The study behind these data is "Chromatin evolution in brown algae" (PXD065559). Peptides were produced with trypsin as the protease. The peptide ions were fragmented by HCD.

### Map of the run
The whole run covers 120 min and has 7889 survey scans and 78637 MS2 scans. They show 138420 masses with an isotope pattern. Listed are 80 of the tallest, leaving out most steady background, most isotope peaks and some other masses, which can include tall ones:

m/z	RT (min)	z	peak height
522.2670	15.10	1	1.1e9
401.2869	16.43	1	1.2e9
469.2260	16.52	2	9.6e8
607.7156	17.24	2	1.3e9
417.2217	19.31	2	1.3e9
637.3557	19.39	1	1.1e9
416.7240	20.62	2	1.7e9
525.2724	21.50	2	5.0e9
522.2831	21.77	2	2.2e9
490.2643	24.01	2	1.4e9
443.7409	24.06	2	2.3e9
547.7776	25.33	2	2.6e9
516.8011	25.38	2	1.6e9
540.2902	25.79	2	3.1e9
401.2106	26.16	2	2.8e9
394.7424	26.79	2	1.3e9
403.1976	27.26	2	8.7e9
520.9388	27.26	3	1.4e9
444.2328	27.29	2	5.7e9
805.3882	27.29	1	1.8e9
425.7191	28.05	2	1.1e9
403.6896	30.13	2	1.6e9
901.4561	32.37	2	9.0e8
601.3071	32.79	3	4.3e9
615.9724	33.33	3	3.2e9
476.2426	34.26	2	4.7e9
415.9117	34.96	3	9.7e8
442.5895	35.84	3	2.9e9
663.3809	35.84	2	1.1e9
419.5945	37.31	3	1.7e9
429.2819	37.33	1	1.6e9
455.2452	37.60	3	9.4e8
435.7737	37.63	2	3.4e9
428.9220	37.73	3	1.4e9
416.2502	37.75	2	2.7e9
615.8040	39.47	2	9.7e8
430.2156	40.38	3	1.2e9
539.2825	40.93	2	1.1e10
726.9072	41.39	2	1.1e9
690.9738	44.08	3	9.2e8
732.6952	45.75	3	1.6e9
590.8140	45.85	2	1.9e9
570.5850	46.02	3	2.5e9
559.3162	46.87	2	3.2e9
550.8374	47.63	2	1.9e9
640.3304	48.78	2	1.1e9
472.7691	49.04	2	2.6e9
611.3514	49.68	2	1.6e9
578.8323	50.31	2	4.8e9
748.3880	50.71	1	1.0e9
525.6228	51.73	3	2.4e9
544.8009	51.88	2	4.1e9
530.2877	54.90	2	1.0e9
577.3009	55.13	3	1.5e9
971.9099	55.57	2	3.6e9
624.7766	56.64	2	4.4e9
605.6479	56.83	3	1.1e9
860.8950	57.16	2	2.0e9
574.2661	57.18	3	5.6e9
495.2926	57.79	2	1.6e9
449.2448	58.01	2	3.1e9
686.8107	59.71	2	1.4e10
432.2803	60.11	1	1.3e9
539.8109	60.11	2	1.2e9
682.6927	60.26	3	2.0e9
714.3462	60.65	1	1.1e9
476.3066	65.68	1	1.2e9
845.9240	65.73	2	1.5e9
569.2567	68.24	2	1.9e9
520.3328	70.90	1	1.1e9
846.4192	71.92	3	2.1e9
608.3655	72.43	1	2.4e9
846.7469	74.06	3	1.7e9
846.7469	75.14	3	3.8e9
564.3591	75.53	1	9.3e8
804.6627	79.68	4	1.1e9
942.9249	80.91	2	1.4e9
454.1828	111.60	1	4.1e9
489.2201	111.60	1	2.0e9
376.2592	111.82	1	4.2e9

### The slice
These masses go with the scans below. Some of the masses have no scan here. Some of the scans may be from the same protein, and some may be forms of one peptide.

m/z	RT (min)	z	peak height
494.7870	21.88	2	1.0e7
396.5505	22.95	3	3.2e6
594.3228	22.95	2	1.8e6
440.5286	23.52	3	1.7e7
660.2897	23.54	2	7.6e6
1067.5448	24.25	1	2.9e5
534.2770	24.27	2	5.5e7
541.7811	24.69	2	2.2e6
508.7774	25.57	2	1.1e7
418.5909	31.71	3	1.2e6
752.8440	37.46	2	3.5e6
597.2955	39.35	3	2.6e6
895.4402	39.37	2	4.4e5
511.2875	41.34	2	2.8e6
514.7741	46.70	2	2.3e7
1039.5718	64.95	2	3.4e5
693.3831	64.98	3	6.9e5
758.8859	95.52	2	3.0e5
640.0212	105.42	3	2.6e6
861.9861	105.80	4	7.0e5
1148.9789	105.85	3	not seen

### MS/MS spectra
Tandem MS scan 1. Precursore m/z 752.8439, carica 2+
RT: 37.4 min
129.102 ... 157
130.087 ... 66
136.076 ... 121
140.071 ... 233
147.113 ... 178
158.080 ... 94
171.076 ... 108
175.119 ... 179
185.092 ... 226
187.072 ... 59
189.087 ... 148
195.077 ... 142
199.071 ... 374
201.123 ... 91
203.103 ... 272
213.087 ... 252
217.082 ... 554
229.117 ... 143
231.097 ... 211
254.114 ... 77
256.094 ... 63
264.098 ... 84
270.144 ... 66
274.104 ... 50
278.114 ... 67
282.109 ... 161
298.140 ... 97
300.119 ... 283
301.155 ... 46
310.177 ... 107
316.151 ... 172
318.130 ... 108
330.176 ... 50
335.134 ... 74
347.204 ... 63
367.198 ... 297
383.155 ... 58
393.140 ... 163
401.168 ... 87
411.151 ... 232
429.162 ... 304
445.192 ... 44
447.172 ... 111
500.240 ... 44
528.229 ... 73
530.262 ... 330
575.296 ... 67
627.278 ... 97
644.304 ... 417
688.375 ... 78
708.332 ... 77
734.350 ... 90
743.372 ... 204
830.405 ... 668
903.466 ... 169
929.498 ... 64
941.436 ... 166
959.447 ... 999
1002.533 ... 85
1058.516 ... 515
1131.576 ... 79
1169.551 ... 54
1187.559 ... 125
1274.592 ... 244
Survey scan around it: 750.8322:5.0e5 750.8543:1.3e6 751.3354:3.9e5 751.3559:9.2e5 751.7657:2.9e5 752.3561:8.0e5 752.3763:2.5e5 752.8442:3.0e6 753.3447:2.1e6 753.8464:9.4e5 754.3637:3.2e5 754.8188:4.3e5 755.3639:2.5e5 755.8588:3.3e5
Candidates:
1. ETSEVESVNYGYK [0.99]
From: Photosystem II protein D1 (psbA, A0A6B7IKS9, Scytosiphon promiscuus)
Interpreted peaks: 959.447 = y8; 830.405 = y7; 217.082 = SE internal; 1058.516 = y9; 644.304 = y5; 199.071 = SE-H2O internal; 530.262 = y4; 429.162 = b4-H2O; 367.198 = y3; 300.119 = b3-H2O; 203.103 = a2; 213.087 = b2-H2O; 1274.592 = y11; 231.097 = b2; 743.372 = y6; 147.113 = y1; 316.151 = SEV internal; 941.436 = y8-H2O; 129.102 = y1-H2O; 189.087 = TS internal; 229.117 = EV internal; 1187.559 = y10; 136.076 = imm Y; 447.172 = b4; 171.076 = TS-H2O internal; 318.130 = b3; 310.177 = y2; 298.140 = SEV-H2O internal; 627.278 = y5-NH3; 201.123 = EV-CO internal; 335.134 = NYG internal; 528.229 = b5-H2O; 278.114 = NY internal; 130.087 = y1-NH3; 1169.551 = y10-H2O; 445.192 = SEVE internal

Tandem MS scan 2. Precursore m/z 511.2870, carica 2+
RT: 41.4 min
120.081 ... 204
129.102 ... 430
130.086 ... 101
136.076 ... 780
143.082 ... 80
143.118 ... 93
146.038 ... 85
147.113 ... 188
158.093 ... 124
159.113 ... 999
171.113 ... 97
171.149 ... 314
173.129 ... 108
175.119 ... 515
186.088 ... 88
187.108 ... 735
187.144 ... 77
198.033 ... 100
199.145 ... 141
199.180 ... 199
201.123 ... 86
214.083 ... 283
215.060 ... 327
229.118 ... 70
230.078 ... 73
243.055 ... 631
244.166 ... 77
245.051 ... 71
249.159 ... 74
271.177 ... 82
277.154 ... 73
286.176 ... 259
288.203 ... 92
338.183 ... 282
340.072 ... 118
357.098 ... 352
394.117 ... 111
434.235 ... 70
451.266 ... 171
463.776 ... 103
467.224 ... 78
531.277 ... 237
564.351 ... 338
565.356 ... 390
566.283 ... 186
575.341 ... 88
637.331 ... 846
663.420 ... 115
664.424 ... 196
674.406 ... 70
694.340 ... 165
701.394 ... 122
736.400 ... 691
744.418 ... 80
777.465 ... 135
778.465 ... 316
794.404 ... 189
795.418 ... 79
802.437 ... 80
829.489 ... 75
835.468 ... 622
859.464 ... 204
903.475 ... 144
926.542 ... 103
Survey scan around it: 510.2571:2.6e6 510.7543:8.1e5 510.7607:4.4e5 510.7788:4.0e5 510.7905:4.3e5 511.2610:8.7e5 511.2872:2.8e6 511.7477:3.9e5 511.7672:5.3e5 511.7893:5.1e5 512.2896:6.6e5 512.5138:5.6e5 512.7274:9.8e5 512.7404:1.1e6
Candidates:
1. SVVVAVEYR [0.99]
From: Small ribosomal subunit protein uS17c (rps17, A0A6B7IHM4, Scytosiphon promiscuus)
Interpreted peaks: 159.113 = a2; 637.331 = y5; 136.076 = imm Y; 187.108 = b2; 736.400 = y6; 835.468 = y7; 175.119 = y1; 171.149 = VV-CO internal; 338.183 = y2; 286.176 = b3; 199.145 = VV internal; 158.093 = y1-NH3; 171.113 = VA internal; 143.118 = VA-CO internal; 201.123 = VE-CO internal; 467.224 = y3; 229.118 = VE internal

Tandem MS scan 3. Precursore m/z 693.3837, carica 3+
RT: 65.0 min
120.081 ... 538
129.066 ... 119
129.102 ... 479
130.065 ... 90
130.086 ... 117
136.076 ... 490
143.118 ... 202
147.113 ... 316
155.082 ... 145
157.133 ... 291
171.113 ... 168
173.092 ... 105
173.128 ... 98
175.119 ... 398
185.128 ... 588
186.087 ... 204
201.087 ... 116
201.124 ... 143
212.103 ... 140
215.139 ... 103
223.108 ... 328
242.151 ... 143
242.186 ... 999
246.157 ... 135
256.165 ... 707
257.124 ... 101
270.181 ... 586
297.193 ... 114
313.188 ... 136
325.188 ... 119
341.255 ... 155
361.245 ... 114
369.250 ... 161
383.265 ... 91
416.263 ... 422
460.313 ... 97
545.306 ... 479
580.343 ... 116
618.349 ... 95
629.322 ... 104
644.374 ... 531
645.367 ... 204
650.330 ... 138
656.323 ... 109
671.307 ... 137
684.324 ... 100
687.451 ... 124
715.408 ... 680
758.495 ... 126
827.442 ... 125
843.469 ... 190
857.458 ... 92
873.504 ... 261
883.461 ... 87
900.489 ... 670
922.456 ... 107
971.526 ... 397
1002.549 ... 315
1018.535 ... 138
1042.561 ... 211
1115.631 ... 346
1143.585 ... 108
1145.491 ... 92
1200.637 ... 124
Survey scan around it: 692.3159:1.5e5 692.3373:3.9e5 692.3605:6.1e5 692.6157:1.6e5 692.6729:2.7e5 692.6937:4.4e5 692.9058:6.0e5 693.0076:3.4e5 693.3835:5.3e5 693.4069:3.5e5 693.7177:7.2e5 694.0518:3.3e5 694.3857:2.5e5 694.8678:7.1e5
Candidates:
1. LAAIGPGIGQGTAAGQAVEGIAR [0.99]
From: ATP synthase F0 sector subunit C (atpH, A0A6B7IIN9, Scytosiphon promiscuus)
Interpreted peaks: 256.165 = b3; 715.408 = y7; 900.489 = y9; 185.128 = b2; 644.374 = y6; 545.306 = y5; 416.263 = y4; 175.119 = y1; 971.526 = y10; 157.133 = a2; 1042.561 = y11; 186.087 = GQ internal; 143.118 = IG-CO internal; 843.469 = y8; 171.113 = IG internal; 369.250 = b4; 341.255 = a4; 155.082 = GP internal; 242.151 = AIG internal; 212.103 = GPG internal; 313.188 = AAIG internal; 246.157 = y2; 1200.637 = y13; 325.188 = IGPG internal; 129.066 = AG internal; 580.343 = b7; 173.092 = TA internal; 257.124 = AGQ internal; 883.461 = y9-NH3

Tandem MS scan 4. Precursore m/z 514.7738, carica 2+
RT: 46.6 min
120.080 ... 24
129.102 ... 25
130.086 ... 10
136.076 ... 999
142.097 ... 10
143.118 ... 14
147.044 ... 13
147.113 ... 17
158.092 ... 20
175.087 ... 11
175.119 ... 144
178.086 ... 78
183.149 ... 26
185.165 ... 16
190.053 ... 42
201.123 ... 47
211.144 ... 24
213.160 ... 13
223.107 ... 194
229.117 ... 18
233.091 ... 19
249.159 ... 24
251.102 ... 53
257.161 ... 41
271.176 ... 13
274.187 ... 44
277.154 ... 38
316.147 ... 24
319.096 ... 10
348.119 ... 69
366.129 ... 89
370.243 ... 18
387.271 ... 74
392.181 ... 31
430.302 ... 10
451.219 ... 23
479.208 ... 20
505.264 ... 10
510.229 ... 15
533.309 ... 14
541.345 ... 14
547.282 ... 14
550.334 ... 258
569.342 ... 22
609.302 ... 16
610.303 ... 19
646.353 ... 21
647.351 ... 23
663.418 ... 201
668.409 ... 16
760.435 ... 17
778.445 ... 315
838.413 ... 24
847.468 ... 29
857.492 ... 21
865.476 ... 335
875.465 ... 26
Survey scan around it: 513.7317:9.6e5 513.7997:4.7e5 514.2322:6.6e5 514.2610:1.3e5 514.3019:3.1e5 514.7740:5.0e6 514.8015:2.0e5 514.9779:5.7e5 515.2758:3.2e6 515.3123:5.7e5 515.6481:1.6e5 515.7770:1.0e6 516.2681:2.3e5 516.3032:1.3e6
Candidates:
1. YSDIYIVR [0.99]
From: Large ribosomal subunit protein uL2m (rpl2, A0A6B7IJE3, Scytosiphon promiscuus)
Interpreted peaks: 136.076 = imm Y; 865.476 = y7; 778.445 = y6; 550.334 = y4; 663.418 = y5; 223.107 = a2; 175.119 = y1; 366.129 = b3; 387.271 = y3; 348.119 = b3-H2O; 251.102 = b2; 201.123 = DI-CO internal; 274.187 = y2; 257.161 = y2-NH3; 277.154 = IY internal; 392.181 = DIY internal; 847.468 = y7-H2O; 249.159 = IY-CO internal; 451.219 = a4; 479.208 = b4; 158.092 = y1-NH3; 233.091 = b2-H2O; 370.243 = y3-NH3; 229.117 = DI internal; 760.435 = y6-H2O; 185.165 = IV-CO internal; 533.309 = y4-NH3; 213.160 = IV internal; 505.264 = DIYI internal

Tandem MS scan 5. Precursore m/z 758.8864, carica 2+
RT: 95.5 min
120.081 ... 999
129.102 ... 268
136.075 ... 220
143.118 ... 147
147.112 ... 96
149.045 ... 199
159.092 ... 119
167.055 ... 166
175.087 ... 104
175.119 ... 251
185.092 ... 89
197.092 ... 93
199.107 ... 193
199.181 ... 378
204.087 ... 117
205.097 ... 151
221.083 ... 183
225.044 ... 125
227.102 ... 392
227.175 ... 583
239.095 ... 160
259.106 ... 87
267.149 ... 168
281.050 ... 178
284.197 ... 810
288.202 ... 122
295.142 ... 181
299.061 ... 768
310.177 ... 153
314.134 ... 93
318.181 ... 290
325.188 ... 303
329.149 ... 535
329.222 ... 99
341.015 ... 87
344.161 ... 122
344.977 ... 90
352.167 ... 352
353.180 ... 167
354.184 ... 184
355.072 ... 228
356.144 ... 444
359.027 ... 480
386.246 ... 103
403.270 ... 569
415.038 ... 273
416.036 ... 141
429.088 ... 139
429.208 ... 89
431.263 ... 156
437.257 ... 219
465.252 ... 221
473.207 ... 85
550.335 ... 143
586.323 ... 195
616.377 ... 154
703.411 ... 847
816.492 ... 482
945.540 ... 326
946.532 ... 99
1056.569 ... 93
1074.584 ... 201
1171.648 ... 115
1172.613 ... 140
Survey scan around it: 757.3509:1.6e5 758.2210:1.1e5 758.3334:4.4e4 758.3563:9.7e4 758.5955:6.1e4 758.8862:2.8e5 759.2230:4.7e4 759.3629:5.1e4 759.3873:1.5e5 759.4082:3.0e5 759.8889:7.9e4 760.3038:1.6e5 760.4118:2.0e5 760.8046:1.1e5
Candidates:
1. [Gln->pyro-Glu]-QFSPEEISSQILR [0.99]
From: Chaperone protein DnaK (dnaK, A0A6B7IIT1, Scytosiphon promiscuus)
Interpreted peaks: 120.081 = imm F; 703.411 = y6; 816.492 = y7; 356.144 = PEE internal; 945.540 = y8; 175.119 = y1; 1074.584 = y9; 586.323 = y10^2; 616.377 = y5; 288.202 = y2; 1171.648 = y10; 314.134 = SPE internal; 1056.569 = y9-H2O; 259.106 = b2

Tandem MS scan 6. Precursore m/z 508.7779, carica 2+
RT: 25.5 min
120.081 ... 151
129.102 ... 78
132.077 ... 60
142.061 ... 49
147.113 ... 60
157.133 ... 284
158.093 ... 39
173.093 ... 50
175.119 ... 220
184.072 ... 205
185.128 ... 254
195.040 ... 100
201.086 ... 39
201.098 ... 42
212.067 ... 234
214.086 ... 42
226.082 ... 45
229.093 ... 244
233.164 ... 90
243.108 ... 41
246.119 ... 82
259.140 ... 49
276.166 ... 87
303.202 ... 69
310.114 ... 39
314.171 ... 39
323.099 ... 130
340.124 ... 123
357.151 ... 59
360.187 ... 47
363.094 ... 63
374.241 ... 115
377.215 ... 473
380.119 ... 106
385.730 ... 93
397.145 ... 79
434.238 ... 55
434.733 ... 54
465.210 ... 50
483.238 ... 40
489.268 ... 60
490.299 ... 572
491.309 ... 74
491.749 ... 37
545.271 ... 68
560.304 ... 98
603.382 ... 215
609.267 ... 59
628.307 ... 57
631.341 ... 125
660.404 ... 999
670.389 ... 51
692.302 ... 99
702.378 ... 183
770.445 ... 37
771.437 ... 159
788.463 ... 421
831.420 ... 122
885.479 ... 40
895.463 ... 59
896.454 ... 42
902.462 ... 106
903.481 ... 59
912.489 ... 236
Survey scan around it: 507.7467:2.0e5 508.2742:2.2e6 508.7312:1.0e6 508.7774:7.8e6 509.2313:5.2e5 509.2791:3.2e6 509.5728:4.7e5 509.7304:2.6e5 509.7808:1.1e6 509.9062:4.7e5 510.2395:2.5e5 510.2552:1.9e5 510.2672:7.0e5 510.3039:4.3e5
Candidates:
1. NNQGLITTR [0.85]
2. NNQGIITTR [0.10]
From: Large ribosomal subunit protein uL2m (rpl2, A0A6B7IJE3, Scytosiphon promiscuus)
Interpreted peaks (best match): 660.404 = y6; 490.299 = y4; 377.215 = y3; 788.463 = y7; 229.093 = b2; 212.067 = b2-NH3; 175.119 = y1; 603.382 = y5; 771.437 = y7-NH3; 340.124 = b3-NH3; 385.730 = y7-H2O^2; 276.166 = y2; 397.145 = b4-NH3; 357.151 = b3; 259.140 = y2-NH3; 360.187 = y3-NH3; 201.098 = a2; 243.108 = NQ internal; 885.479 = y8-NH3; 158.093 = y1-NH3; 770.445 = y7-H2O

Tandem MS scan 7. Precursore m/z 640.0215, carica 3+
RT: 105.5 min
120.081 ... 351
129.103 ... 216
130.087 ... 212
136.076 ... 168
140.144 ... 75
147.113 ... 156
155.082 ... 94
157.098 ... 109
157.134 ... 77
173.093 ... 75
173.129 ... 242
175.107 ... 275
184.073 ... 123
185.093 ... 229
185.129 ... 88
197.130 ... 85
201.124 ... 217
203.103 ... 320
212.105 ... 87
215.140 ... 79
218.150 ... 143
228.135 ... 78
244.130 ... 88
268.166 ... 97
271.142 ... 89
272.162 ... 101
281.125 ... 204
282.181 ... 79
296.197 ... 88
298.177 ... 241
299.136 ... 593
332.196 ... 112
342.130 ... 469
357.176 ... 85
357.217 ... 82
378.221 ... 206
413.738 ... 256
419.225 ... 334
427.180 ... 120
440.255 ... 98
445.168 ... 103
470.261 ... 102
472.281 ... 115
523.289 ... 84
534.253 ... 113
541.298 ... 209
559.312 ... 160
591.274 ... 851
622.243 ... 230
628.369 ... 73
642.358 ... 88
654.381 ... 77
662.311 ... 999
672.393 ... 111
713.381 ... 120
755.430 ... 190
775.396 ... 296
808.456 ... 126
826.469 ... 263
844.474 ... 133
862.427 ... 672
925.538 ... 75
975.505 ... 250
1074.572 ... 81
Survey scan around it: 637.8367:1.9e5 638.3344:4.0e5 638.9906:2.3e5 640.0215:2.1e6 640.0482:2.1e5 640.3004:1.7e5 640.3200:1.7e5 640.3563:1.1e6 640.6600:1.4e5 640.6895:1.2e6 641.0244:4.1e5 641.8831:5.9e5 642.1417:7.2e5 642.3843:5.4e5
Candidates:
1. TTLTAAITAVLSLSGDANAK [0.99]
From: Elongation factor Tu (tufA, A0A6B7IKU5, Scytosiphon promiscuus)
Interpreted peaks: 662.311 = y7; 862.427 = y9; 203.103 = b2; 775.396 = y8; 175.107 = a2; 826.469 = b9-H2O; 975.505 = y10; 298.177 = b3-H2O; 185.093 = b2-H2O; 201.124 = y2-NH3; 129.103 = y1-H2O; 130.087 = y1-NH3; 541.298 = b6-H2O; 755.430 = b8-H2O; 559.312 = b6; 147.113 = y1; 218.150 = y2; 844.474 = b9; 332.196 = y3; 672.393 = b7; 470.261 = b5-H2O; 272.162 = TAV internal; 155.082 = TA-H2O internal; 185.129 = AI internal; 244.130 = TAA internal; 197.130 = TL-H2O internal; 1074.572 = y11; 215.140 = TL internal; 157.134 = AI-CO internal; 654.381 = b7-H2O; 173.093 = TA internal; 925.538 = b10-H2O

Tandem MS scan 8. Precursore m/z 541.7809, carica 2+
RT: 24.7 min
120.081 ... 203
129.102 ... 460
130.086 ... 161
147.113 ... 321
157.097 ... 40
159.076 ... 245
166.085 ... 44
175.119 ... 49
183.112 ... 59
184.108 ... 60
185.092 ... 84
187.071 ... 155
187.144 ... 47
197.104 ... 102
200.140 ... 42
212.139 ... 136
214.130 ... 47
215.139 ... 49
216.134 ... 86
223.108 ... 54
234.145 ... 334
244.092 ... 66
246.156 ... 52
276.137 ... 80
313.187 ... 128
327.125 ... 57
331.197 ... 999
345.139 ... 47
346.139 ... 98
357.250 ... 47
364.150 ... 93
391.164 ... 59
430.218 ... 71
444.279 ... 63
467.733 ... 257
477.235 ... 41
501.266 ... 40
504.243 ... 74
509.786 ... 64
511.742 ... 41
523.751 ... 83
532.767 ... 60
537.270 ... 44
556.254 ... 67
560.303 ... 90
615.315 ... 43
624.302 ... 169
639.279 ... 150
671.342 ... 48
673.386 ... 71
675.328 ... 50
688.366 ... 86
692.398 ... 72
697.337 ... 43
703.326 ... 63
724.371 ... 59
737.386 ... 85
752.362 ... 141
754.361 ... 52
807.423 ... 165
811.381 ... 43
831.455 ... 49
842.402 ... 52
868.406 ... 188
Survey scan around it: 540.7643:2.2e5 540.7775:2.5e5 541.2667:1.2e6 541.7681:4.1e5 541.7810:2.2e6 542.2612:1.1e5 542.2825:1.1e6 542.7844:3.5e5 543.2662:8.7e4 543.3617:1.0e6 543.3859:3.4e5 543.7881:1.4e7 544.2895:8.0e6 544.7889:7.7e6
Candidates:
1. M[Oxidation]KDTFIPSK [0.99]
From: Large ribosomal subunit protein uL13c (rpl13, A0A0R6ME26, Undaria pinnatifida)
Interpreted peaks: 331.197 = y3; 129.102 = y1-H2O; 234.145 = y2; 147.113 = y1; 120.081 = imm F; 807.423 = y7; 130.086 = y1-NH3; 639.279 = b5; 752.362 = b6; 212.139 = b2-CH4SO; 313.187 = y3-H2O; 346.139 = DTF-H2O internal; 364.150 = DTF internal; 216.134 = y2-H2O; 688.366 = b6-CH4SO; 185.092 = PS internal; 276.137 = b2; 692.398 = y6; 444.279 = y4; 724.371 = a6; 391.164 = b3; 214.130 = y4-NH3^2; 477.235 = DTFI internal; 157.097 = PS-CO internal

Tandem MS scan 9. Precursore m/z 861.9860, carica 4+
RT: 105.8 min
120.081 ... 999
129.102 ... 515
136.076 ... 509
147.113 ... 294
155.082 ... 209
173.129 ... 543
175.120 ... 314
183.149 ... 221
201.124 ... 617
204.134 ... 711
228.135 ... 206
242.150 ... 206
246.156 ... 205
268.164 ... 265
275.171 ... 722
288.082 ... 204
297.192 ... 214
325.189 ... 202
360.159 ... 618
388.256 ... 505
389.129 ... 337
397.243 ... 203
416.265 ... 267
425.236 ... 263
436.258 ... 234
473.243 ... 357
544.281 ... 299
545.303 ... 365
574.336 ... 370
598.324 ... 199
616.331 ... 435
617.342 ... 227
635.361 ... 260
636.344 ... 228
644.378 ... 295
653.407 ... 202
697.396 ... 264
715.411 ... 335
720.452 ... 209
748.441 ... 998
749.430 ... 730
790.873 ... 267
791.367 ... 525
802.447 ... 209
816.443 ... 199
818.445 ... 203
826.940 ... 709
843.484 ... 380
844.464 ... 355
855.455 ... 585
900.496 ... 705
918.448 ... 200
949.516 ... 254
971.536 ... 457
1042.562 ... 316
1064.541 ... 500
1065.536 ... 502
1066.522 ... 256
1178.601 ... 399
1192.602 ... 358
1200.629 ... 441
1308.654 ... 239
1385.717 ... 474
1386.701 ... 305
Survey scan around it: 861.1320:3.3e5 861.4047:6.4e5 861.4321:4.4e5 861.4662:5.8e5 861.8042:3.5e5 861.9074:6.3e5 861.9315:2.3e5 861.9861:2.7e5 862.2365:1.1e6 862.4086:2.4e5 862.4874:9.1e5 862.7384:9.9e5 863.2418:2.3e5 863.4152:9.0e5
Relative to scan 3, the neutral mass is about 1366.79 Da heavier. The peaks in common include scan 3's y4, y5, y6, y8, y9, y10, y11 and y13.
Candidates:
1. SIVSAASVIAAGLAVGLAAIGPGIGQGTAAGQAVEGIAR [0.90]
From: ATP synthase F0 sector subunit C (atpH, A0A6B7IIN9, Scytosiphon promiscuus)
Interpreted peaks: 826.940 = y18^2; 900.496 = y9; 201.124 = b2; 855.455 = y19^2; 173.129 = a2; 1385.717 = y15; 971.536 = y10; 1200.629 = y13; 616.331 = b7; 843.484 = y8; 545.303 = y5; 715.411 = b8; 1042.562 = y11; 175.120 = y1; 644.378 = y6; 416.265 = y4; 697.396 = b8-H2O; 228.135 = AVG internal; 242.150 = AGL internal; 246.156 = y2; 325.189 = IGPG internal; 598.324 = b7-H2O

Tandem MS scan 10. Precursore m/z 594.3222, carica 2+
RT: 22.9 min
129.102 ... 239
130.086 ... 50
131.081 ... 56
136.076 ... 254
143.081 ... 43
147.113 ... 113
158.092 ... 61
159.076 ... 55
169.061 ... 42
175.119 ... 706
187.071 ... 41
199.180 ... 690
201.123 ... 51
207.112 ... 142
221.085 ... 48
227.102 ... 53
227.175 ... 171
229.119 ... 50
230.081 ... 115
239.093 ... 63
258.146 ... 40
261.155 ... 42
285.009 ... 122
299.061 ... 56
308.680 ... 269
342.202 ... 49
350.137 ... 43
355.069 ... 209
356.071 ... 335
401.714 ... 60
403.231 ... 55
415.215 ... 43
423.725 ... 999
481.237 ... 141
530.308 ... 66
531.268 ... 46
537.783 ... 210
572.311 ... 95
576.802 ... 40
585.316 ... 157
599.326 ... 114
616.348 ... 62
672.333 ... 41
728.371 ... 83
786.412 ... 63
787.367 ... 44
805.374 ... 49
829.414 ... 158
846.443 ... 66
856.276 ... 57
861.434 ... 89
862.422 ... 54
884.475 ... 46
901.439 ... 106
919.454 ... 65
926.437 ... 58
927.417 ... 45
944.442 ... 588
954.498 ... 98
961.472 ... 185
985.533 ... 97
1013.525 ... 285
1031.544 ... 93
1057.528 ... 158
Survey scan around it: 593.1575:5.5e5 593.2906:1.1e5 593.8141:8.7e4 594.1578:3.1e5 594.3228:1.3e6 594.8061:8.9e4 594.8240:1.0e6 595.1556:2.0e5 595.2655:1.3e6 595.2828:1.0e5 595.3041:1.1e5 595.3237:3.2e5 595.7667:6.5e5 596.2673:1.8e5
Candidates:
1. IIDTEGRVER [0.99]
From: Large ribosomal subunit protein bL31 (rpl31, A0A6B7IK91, Scytosiphon promiscuus)
Interpreted peaks: 423.725 = y7^2; 175.119 = y1; 199.180 = a2; 944.442 = y8-NH3; 1013.525 = b9; 308.680 = y5^2; 537.783 = y9^2; 961.472 = y8; 227.175 = b2; 1057.528 = y9-NH3; 829.414 = y7-NH3; 585.316 = prec-H2O^2; 481.237 = y8^2; 599.326 = y5-NH3; 985.533 = a9; 728.371 = y6-NH3; 846.443 = y7; 616.348 = y5; 158.092 = y1-NH3; 403.231 = y3; 159.076 = EG-CO internal; 201.123 = ID-CO internal; 229.119 = ID internal; 342.202 = b3; 884.475 = b8; 415.215 = y7-NH3^2; 169.061 = EG-H2O internal; 187.071 = EG internal

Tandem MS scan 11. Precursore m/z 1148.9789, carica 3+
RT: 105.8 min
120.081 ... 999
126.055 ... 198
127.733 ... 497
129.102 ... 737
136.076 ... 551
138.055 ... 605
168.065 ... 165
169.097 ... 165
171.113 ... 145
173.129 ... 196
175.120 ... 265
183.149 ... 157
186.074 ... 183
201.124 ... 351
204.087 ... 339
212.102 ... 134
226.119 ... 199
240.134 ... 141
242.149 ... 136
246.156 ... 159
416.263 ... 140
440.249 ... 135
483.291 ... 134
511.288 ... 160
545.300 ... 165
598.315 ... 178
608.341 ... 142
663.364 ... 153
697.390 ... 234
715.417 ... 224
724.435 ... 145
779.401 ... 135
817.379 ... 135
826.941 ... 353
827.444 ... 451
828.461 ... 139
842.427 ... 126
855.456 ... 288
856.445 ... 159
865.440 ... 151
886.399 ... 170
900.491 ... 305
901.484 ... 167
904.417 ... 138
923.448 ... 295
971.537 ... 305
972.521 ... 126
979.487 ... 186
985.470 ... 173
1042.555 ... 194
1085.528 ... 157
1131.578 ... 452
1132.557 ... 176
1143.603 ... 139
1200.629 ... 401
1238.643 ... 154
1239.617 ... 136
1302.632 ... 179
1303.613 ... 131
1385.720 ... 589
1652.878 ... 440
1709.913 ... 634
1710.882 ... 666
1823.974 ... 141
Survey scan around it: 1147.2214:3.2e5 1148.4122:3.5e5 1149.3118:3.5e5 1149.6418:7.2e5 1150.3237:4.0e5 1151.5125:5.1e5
The same neutral mass as scan 9, at another charge and at about the same time. Shared peaks include scan 9's y5, y9, y10, y11, y13, y15, y18^2 and y19^2.
Candidates:
1. SIVSAASVIAAGLAVGLAAIGPGIGQGTAAGQAVEGIAR [0.90]
From: ATP synthase F0 sector subunit C (atpH, A0A6B7IIN9, Scytosiphon promiscuus)
Interpreted peaks: 1709.913 = y19; 1385.720 = y15; 827.444 = y18^2 13C; 1652.878 = y18; 1200.629 = y13; 826.941 = y18^2; 201.124 = b2; 971.537 = y10; 900.491 = y9; 855.456 = y19^2; 175.120 = y1; 697.390 = b8-H2O; 715.417 = y7; 173.129 = a2; 1042.555 = y11; 598.315 = b7-H2O; 545.300 = y5; 511.288 = b6-H2O; 246.156 = y2; 416.263 = y4; 1143.603 = y12; 242.149 = AGL internal; 440.249 = b5-H2O; 212.102 = GPG internal

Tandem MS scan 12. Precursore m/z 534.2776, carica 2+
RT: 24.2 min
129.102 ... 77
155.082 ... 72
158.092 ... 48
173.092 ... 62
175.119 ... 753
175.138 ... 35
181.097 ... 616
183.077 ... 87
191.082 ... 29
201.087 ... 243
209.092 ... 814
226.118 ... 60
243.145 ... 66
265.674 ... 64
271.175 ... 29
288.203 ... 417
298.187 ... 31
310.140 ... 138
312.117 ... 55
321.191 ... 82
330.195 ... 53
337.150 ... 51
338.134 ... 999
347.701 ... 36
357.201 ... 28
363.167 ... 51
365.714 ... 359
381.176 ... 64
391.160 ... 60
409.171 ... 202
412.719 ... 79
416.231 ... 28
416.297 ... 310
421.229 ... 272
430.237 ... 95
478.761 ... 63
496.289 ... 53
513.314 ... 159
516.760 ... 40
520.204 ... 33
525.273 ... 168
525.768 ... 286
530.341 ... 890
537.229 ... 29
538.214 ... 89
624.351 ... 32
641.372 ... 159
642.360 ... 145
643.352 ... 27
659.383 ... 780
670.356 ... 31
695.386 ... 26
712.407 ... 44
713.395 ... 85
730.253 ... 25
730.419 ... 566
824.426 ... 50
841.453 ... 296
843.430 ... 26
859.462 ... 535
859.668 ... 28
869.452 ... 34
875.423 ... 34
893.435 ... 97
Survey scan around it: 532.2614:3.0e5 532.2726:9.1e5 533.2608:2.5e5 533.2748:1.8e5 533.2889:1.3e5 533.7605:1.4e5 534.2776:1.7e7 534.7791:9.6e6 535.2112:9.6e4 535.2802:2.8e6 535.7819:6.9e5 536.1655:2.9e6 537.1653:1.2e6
Candidates:
1. [Gln->pyro-Glu]-QPEAENKIR [0.99]
From: ATP synthase F0 sector subunit C (atpH, A0A6B7IIN9, Scytosiphon promiscuus)
Interpreted peaks: 338.134 = b3; 530.341 = y4; 209.092 = b2; 659.383 = y5; 175.119 = y1; 181.097 = a2; 730.419 = y6; 859.462 = y7; 288.203 = y2; 365.714 = y6^2; 416.297 = y3; 841.453 = y7-H2O; 525.768 = prec-NH3^2; 421.229 = y7-H2O^2; 201.087 = EA internal; 409.171 = b4; 525.273 = prec-H2O^2; 513.314 = y4-NH3; 641.372 = y5-H2O; 642.360 = y5-NH3; 310.140 = a3; 893.435 = b8; 430.237 = y7^2; 538.214 = b5; 183.077 = EA-H2O internal; 713.395 = y6-NH3; 321.191 = y5-H2O^2; 243.145 = NK internal; 381.176 = a4; 265.674 = y4^2; 478.761 = y8^2; 173.092 = EA-CO internal; 391.160 = b4-H2O; 330.195 = y5^2; 158.092 = y1-NH3; 712.407 = y6-H2O; 875.423 = b8-H2O; 520.204 = b5-H2O; 271.175 = y2-NH3; 191.082 = b2-H2O; 357.201 = y6-NH3^2

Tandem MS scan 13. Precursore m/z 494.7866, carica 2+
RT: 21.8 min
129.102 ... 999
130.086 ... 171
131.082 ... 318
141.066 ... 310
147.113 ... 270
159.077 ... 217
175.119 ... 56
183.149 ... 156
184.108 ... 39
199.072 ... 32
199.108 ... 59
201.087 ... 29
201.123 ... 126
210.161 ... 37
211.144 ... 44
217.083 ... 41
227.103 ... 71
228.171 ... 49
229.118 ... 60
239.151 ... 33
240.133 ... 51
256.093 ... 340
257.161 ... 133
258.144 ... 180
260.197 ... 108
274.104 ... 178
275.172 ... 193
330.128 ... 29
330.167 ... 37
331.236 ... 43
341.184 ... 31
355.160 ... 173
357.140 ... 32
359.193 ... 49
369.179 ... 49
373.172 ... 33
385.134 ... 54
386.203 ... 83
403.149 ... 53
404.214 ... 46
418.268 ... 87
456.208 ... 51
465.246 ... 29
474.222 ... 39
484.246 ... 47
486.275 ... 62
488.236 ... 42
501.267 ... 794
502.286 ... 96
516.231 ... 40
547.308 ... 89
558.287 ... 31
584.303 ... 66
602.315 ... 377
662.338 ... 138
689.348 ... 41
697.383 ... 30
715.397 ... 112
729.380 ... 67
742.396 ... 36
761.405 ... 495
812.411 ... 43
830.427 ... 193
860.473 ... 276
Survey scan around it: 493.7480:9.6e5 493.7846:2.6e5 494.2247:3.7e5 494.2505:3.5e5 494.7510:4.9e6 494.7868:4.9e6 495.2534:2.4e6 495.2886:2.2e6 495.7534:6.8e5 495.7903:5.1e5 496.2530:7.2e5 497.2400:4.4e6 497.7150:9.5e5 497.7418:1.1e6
Candidates:
1. KDT[Formyl]ITAAIK [0.85]
From: Chaperone protein DnaK (dnaK, A0A6B7IIT1, Scytosiphon promiscuus)
Interpreted peaks: 129.102 = y1-H2O; 860.473 = y8; 147.113 = y1; 355.160 = b3-H2O; 130.086 = y1-NH3; 260.197 = y2; 227.103 = b2-NH3; 729.380 = b7; 486.275 = prec-NH3^2; 331.236 = y3; 373.172 = b3

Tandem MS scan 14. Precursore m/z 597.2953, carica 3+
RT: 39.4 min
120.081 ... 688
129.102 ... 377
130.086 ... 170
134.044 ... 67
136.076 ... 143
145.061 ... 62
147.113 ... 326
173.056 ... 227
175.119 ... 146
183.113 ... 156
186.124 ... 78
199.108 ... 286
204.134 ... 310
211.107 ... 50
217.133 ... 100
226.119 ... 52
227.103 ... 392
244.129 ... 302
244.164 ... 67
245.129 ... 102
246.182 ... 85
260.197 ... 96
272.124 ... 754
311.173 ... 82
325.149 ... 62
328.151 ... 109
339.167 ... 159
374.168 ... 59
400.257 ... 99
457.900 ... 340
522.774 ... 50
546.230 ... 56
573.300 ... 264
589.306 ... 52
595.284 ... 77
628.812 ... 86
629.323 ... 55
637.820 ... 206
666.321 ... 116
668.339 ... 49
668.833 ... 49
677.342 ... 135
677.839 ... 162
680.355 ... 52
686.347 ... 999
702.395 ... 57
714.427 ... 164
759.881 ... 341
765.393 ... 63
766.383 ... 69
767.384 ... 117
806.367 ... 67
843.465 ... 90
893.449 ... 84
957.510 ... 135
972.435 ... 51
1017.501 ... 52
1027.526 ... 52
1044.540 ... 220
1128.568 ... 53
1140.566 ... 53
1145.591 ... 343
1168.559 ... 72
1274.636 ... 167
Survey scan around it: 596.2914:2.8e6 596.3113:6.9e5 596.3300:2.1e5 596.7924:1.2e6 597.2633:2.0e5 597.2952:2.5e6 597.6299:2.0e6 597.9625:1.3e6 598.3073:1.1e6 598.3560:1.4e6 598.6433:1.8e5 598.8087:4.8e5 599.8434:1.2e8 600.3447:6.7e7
Candidates:
1. DGVFPETSNEGRTPVGK [0.99]
From: Photosystem I reaction center subunit II (psaD, A0A0R6LUL9, Undaria pinnatifida)
Interpreted peaks: 686.347 = y13^2; 272.124 = b3; 120.081 = imm F; 227.103 = PE internal; 129.102 = y1-H2O; 1145.591 = y11; 759.881 = y14^2; 147.113 = y1; 204.134 = y2; 244.129 = a3; 199.108 = TP internal; 573.300 = y11^2; 173.056 = b2; 1044.540 = y10; 637.820 = y12^2; 130.086 = y1-NH3; 1274.636 = y12; 714.427 = y7; 677.839 = y13-NH3^2; 957.510 = y9; 677.342 = y13-H2O^2; 328.151 = PET internal; 245.129 = FP internal; 217.133 = FP-CO internal; 400.257 = y4; 843.465 = y8; 628.812 = y12-H2O^2; 186.124 = y2-H2O; 145.061 = a2; 374.168 = FPE internal; 1128.568 = y11-NH3; 1027.526 = y10-NH3; 522.774 = y10^2

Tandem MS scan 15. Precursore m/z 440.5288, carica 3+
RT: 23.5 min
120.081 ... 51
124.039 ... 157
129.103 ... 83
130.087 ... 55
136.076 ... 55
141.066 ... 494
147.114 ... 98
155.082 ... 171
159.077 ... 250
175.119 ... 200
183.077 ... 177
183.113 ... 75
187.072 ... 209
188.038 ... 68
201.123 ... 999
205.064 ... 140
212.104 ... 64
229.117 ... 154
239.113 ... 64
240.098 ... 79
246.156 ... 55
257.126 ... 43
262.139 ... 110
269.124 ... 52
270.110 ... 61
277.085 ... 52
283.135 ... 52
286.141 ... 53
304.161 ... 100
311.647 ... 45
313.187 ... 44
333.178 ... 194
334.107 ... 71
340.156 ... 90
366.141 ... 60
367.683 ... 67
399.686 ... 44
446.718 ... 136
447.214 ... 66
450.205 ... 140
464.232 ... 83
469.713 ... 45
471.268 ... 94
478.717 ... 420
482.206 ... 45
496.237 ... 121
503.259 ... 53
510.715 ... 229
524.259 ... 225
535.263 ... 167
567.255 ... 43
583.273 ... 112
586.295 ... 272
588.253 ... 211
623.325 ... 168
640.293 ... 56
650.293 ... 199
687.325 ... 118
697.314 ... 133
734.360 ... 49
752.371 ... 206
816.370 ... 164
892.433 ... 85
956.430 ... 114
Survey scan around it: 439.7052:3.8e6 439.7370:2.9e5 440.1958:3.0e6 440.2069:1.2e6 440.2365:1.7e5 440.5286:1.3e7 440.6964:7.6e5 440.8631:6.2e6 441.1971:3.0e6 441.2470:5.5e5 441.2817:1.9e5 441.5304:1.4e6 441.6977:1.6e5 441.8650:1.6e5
Candidates:
1. ADLGM[Oxidation]EVM[Oxidation]HER [0.98]
From: Photosystem II protein D1 (psbA, A0A6B7IKS9, Scytosiphon promiscuus)
Interpreted peaks: 478.717 = y8-CH4SO^2; 159.077 = a2; 510.715 = y8^2; 524.259 = y4-CH4SO; 588.253 = y4; 187.072 = b2; 752.371 = y6-CH4SO; 175.119 = y1; 623.325 = y5-CH4SO; 535.263 = y9-CH4SO^2; 816.370 = y6; 450.205 = y7-CH4SO^2; 687.325 = y5; 956.430 = y8-CH4SO; 304.161 = y2; 482.206 = y7^2; 399.686 = y6-H2O^2; 567.255 = y9^2

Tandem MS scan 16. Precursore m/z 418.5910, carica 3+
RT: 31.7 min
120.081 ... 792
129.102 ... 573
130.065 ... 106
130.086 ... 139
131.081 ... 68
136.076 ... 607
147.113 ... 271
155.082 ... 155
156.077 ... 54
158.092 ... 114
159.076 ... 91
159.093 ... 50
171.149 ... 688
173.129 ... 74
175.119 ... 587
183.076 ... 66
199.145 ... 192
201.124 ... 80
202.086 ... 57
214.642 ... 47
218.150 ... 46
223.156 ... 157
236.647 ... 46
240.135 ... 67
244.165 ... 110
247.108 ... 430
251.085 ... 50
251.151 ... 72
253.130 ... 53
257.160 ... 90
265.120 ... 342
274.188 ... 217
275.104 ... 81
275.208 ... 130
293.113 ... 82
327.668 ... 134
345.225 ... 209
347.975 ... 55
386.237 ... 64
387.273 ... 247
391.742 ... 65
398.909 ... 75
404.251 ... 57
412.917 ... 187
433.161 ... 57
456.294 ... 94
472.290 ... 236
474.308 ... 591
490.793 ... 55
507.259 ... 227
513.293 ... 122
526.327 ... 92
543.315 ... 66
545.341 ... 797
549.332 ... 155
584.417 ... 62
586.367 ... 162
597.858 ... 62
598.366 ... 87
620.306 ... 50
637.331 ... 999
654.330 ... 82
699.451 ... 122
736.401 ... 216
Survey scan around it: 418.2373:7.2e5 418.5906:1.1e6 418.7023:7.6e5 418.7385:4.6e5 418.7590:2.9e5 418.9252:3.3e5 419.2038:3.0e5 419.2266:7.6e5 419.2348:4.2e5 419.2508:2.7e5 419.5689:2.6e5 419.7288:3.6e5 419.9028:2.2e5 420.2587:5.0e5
Candidates:
1. RWLGIRPTVR [0.99]
From: Large ribosomal subunit protein uL2m (rpl2, A0A6B7IJE3, Scytosiphon promiscuus)
Interpreted peaks: 175.119 = y1; 472.290 = y4; 274.188 = y2; 412.917 = prec-NH3^3; 549.332 = y9^2; 513.293 = b4; 158.092 = y1-NH3; 456.294 = y8^2; 257.160 = y2-NH3; 391.742 = b6^2; 490.793 = b8^2; 159.093 = imm W; 236.647 = y4^2

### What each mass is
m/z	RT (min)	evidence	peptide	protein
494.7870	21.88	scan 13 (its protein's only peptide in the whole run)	KDT[Formyl]ITAAIK	dnaK (rests on one peptide)
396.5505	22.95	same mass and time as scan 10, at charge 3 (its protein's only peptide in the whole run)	IIDTEGRVER	rpl31 (rests on one peptide)
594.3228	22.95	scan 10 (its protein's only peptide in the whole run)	IIDTEGRVER	rpl31 (rests on one peptide)
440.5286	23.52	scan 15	ADLGM[Oxidation]EVM[Oxidation]HER	psbA
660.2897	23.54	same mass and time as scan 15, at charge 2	ADLGM[Oxidation]EVM[Oxidation]HER	psbA
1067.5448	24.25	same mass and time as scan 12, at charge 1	[Gln->pyro-Glu]-QPEAENKIR	atpH
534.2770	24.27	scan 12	[Gln->pyro-Glu]-QPEAENKIR	atpH
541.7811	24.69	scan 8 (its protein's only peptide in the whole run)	M[Oxidation]KDTFIPSK	rpl13 (rests on one peptide)
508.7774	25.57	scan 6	NNQGLITTR	rpl2
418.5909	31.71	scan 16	RWLGIRPTVR	rpl2
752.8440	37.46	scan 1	ETSEVESVNYGYK	psbA
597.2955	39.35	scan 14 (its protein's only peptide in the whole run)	DGVFPETSNEGRTPVGK	psaD (rests on one peptide)
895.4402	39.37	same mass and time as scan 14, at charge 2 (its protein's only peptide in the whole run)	DGVFPETSNEGRTPVGK	psaD (rests on one peptide)
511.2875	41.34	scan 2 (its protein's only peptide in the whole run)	SVVVAVEYR	rps17 (rests on one peptide)
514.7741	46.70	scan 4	YSDIYIVR	rpl2
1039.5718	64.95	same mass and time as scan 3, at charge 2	LAAIGPGIGQGTAAGQAVEGIAR	atpH
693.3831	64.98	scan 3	LAAIGPGIGQGTAAGQAVEGIAR	atpH
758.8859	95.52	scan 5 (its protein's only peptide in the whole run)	[Gln->pyro-Glu]-QFSPEEISSQILR	dnaK (rests on one peptide)
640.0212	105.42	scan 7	TTLTAAITAVLSLSGDANAK	tufA
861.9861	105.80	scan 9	SIVSAASVIAAGLAVGLAAIGPGIGQGTAAGQAVEGIAR	atpH
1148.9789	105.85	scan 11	SIVSAASVIAAGLAVGLAAIGPGIGQGTAAGQAVEGIAR	atpH

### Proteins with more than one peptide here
- Scans 1 and 15: 2 peptides of Photosystem II protein D1 (psbA, A0A6B7IKS9, Scytosiphon promiscuus). These scans cover residues 226-238 and 324-334 of its 360 residues.
- Scans 3, 9, 11 and 12: 3 peptides of ATP synthase F0 sector subunit C (atpH, A0A6B7IIN9, Scytosiphon promiscuus). These scans cover residues 3-50 of its 82 residues.
- Scans 4, 6 and 16: 3 peptides of Large ribosomal subunit protein uL2m (rpl2, A0A6B7IJE3, Scytosiphon promiscuus). These scans cover residues 44-52, 212-221 and 265-272 of its 275 residues.
- Scans 5 and 13: 2 peptides of Chaperone protein DnaK (dnaK, A0A6B7IIT1, Scytosiphon promiscuus). These scans cover residues 113-125 and 561-569 of its 631 residues.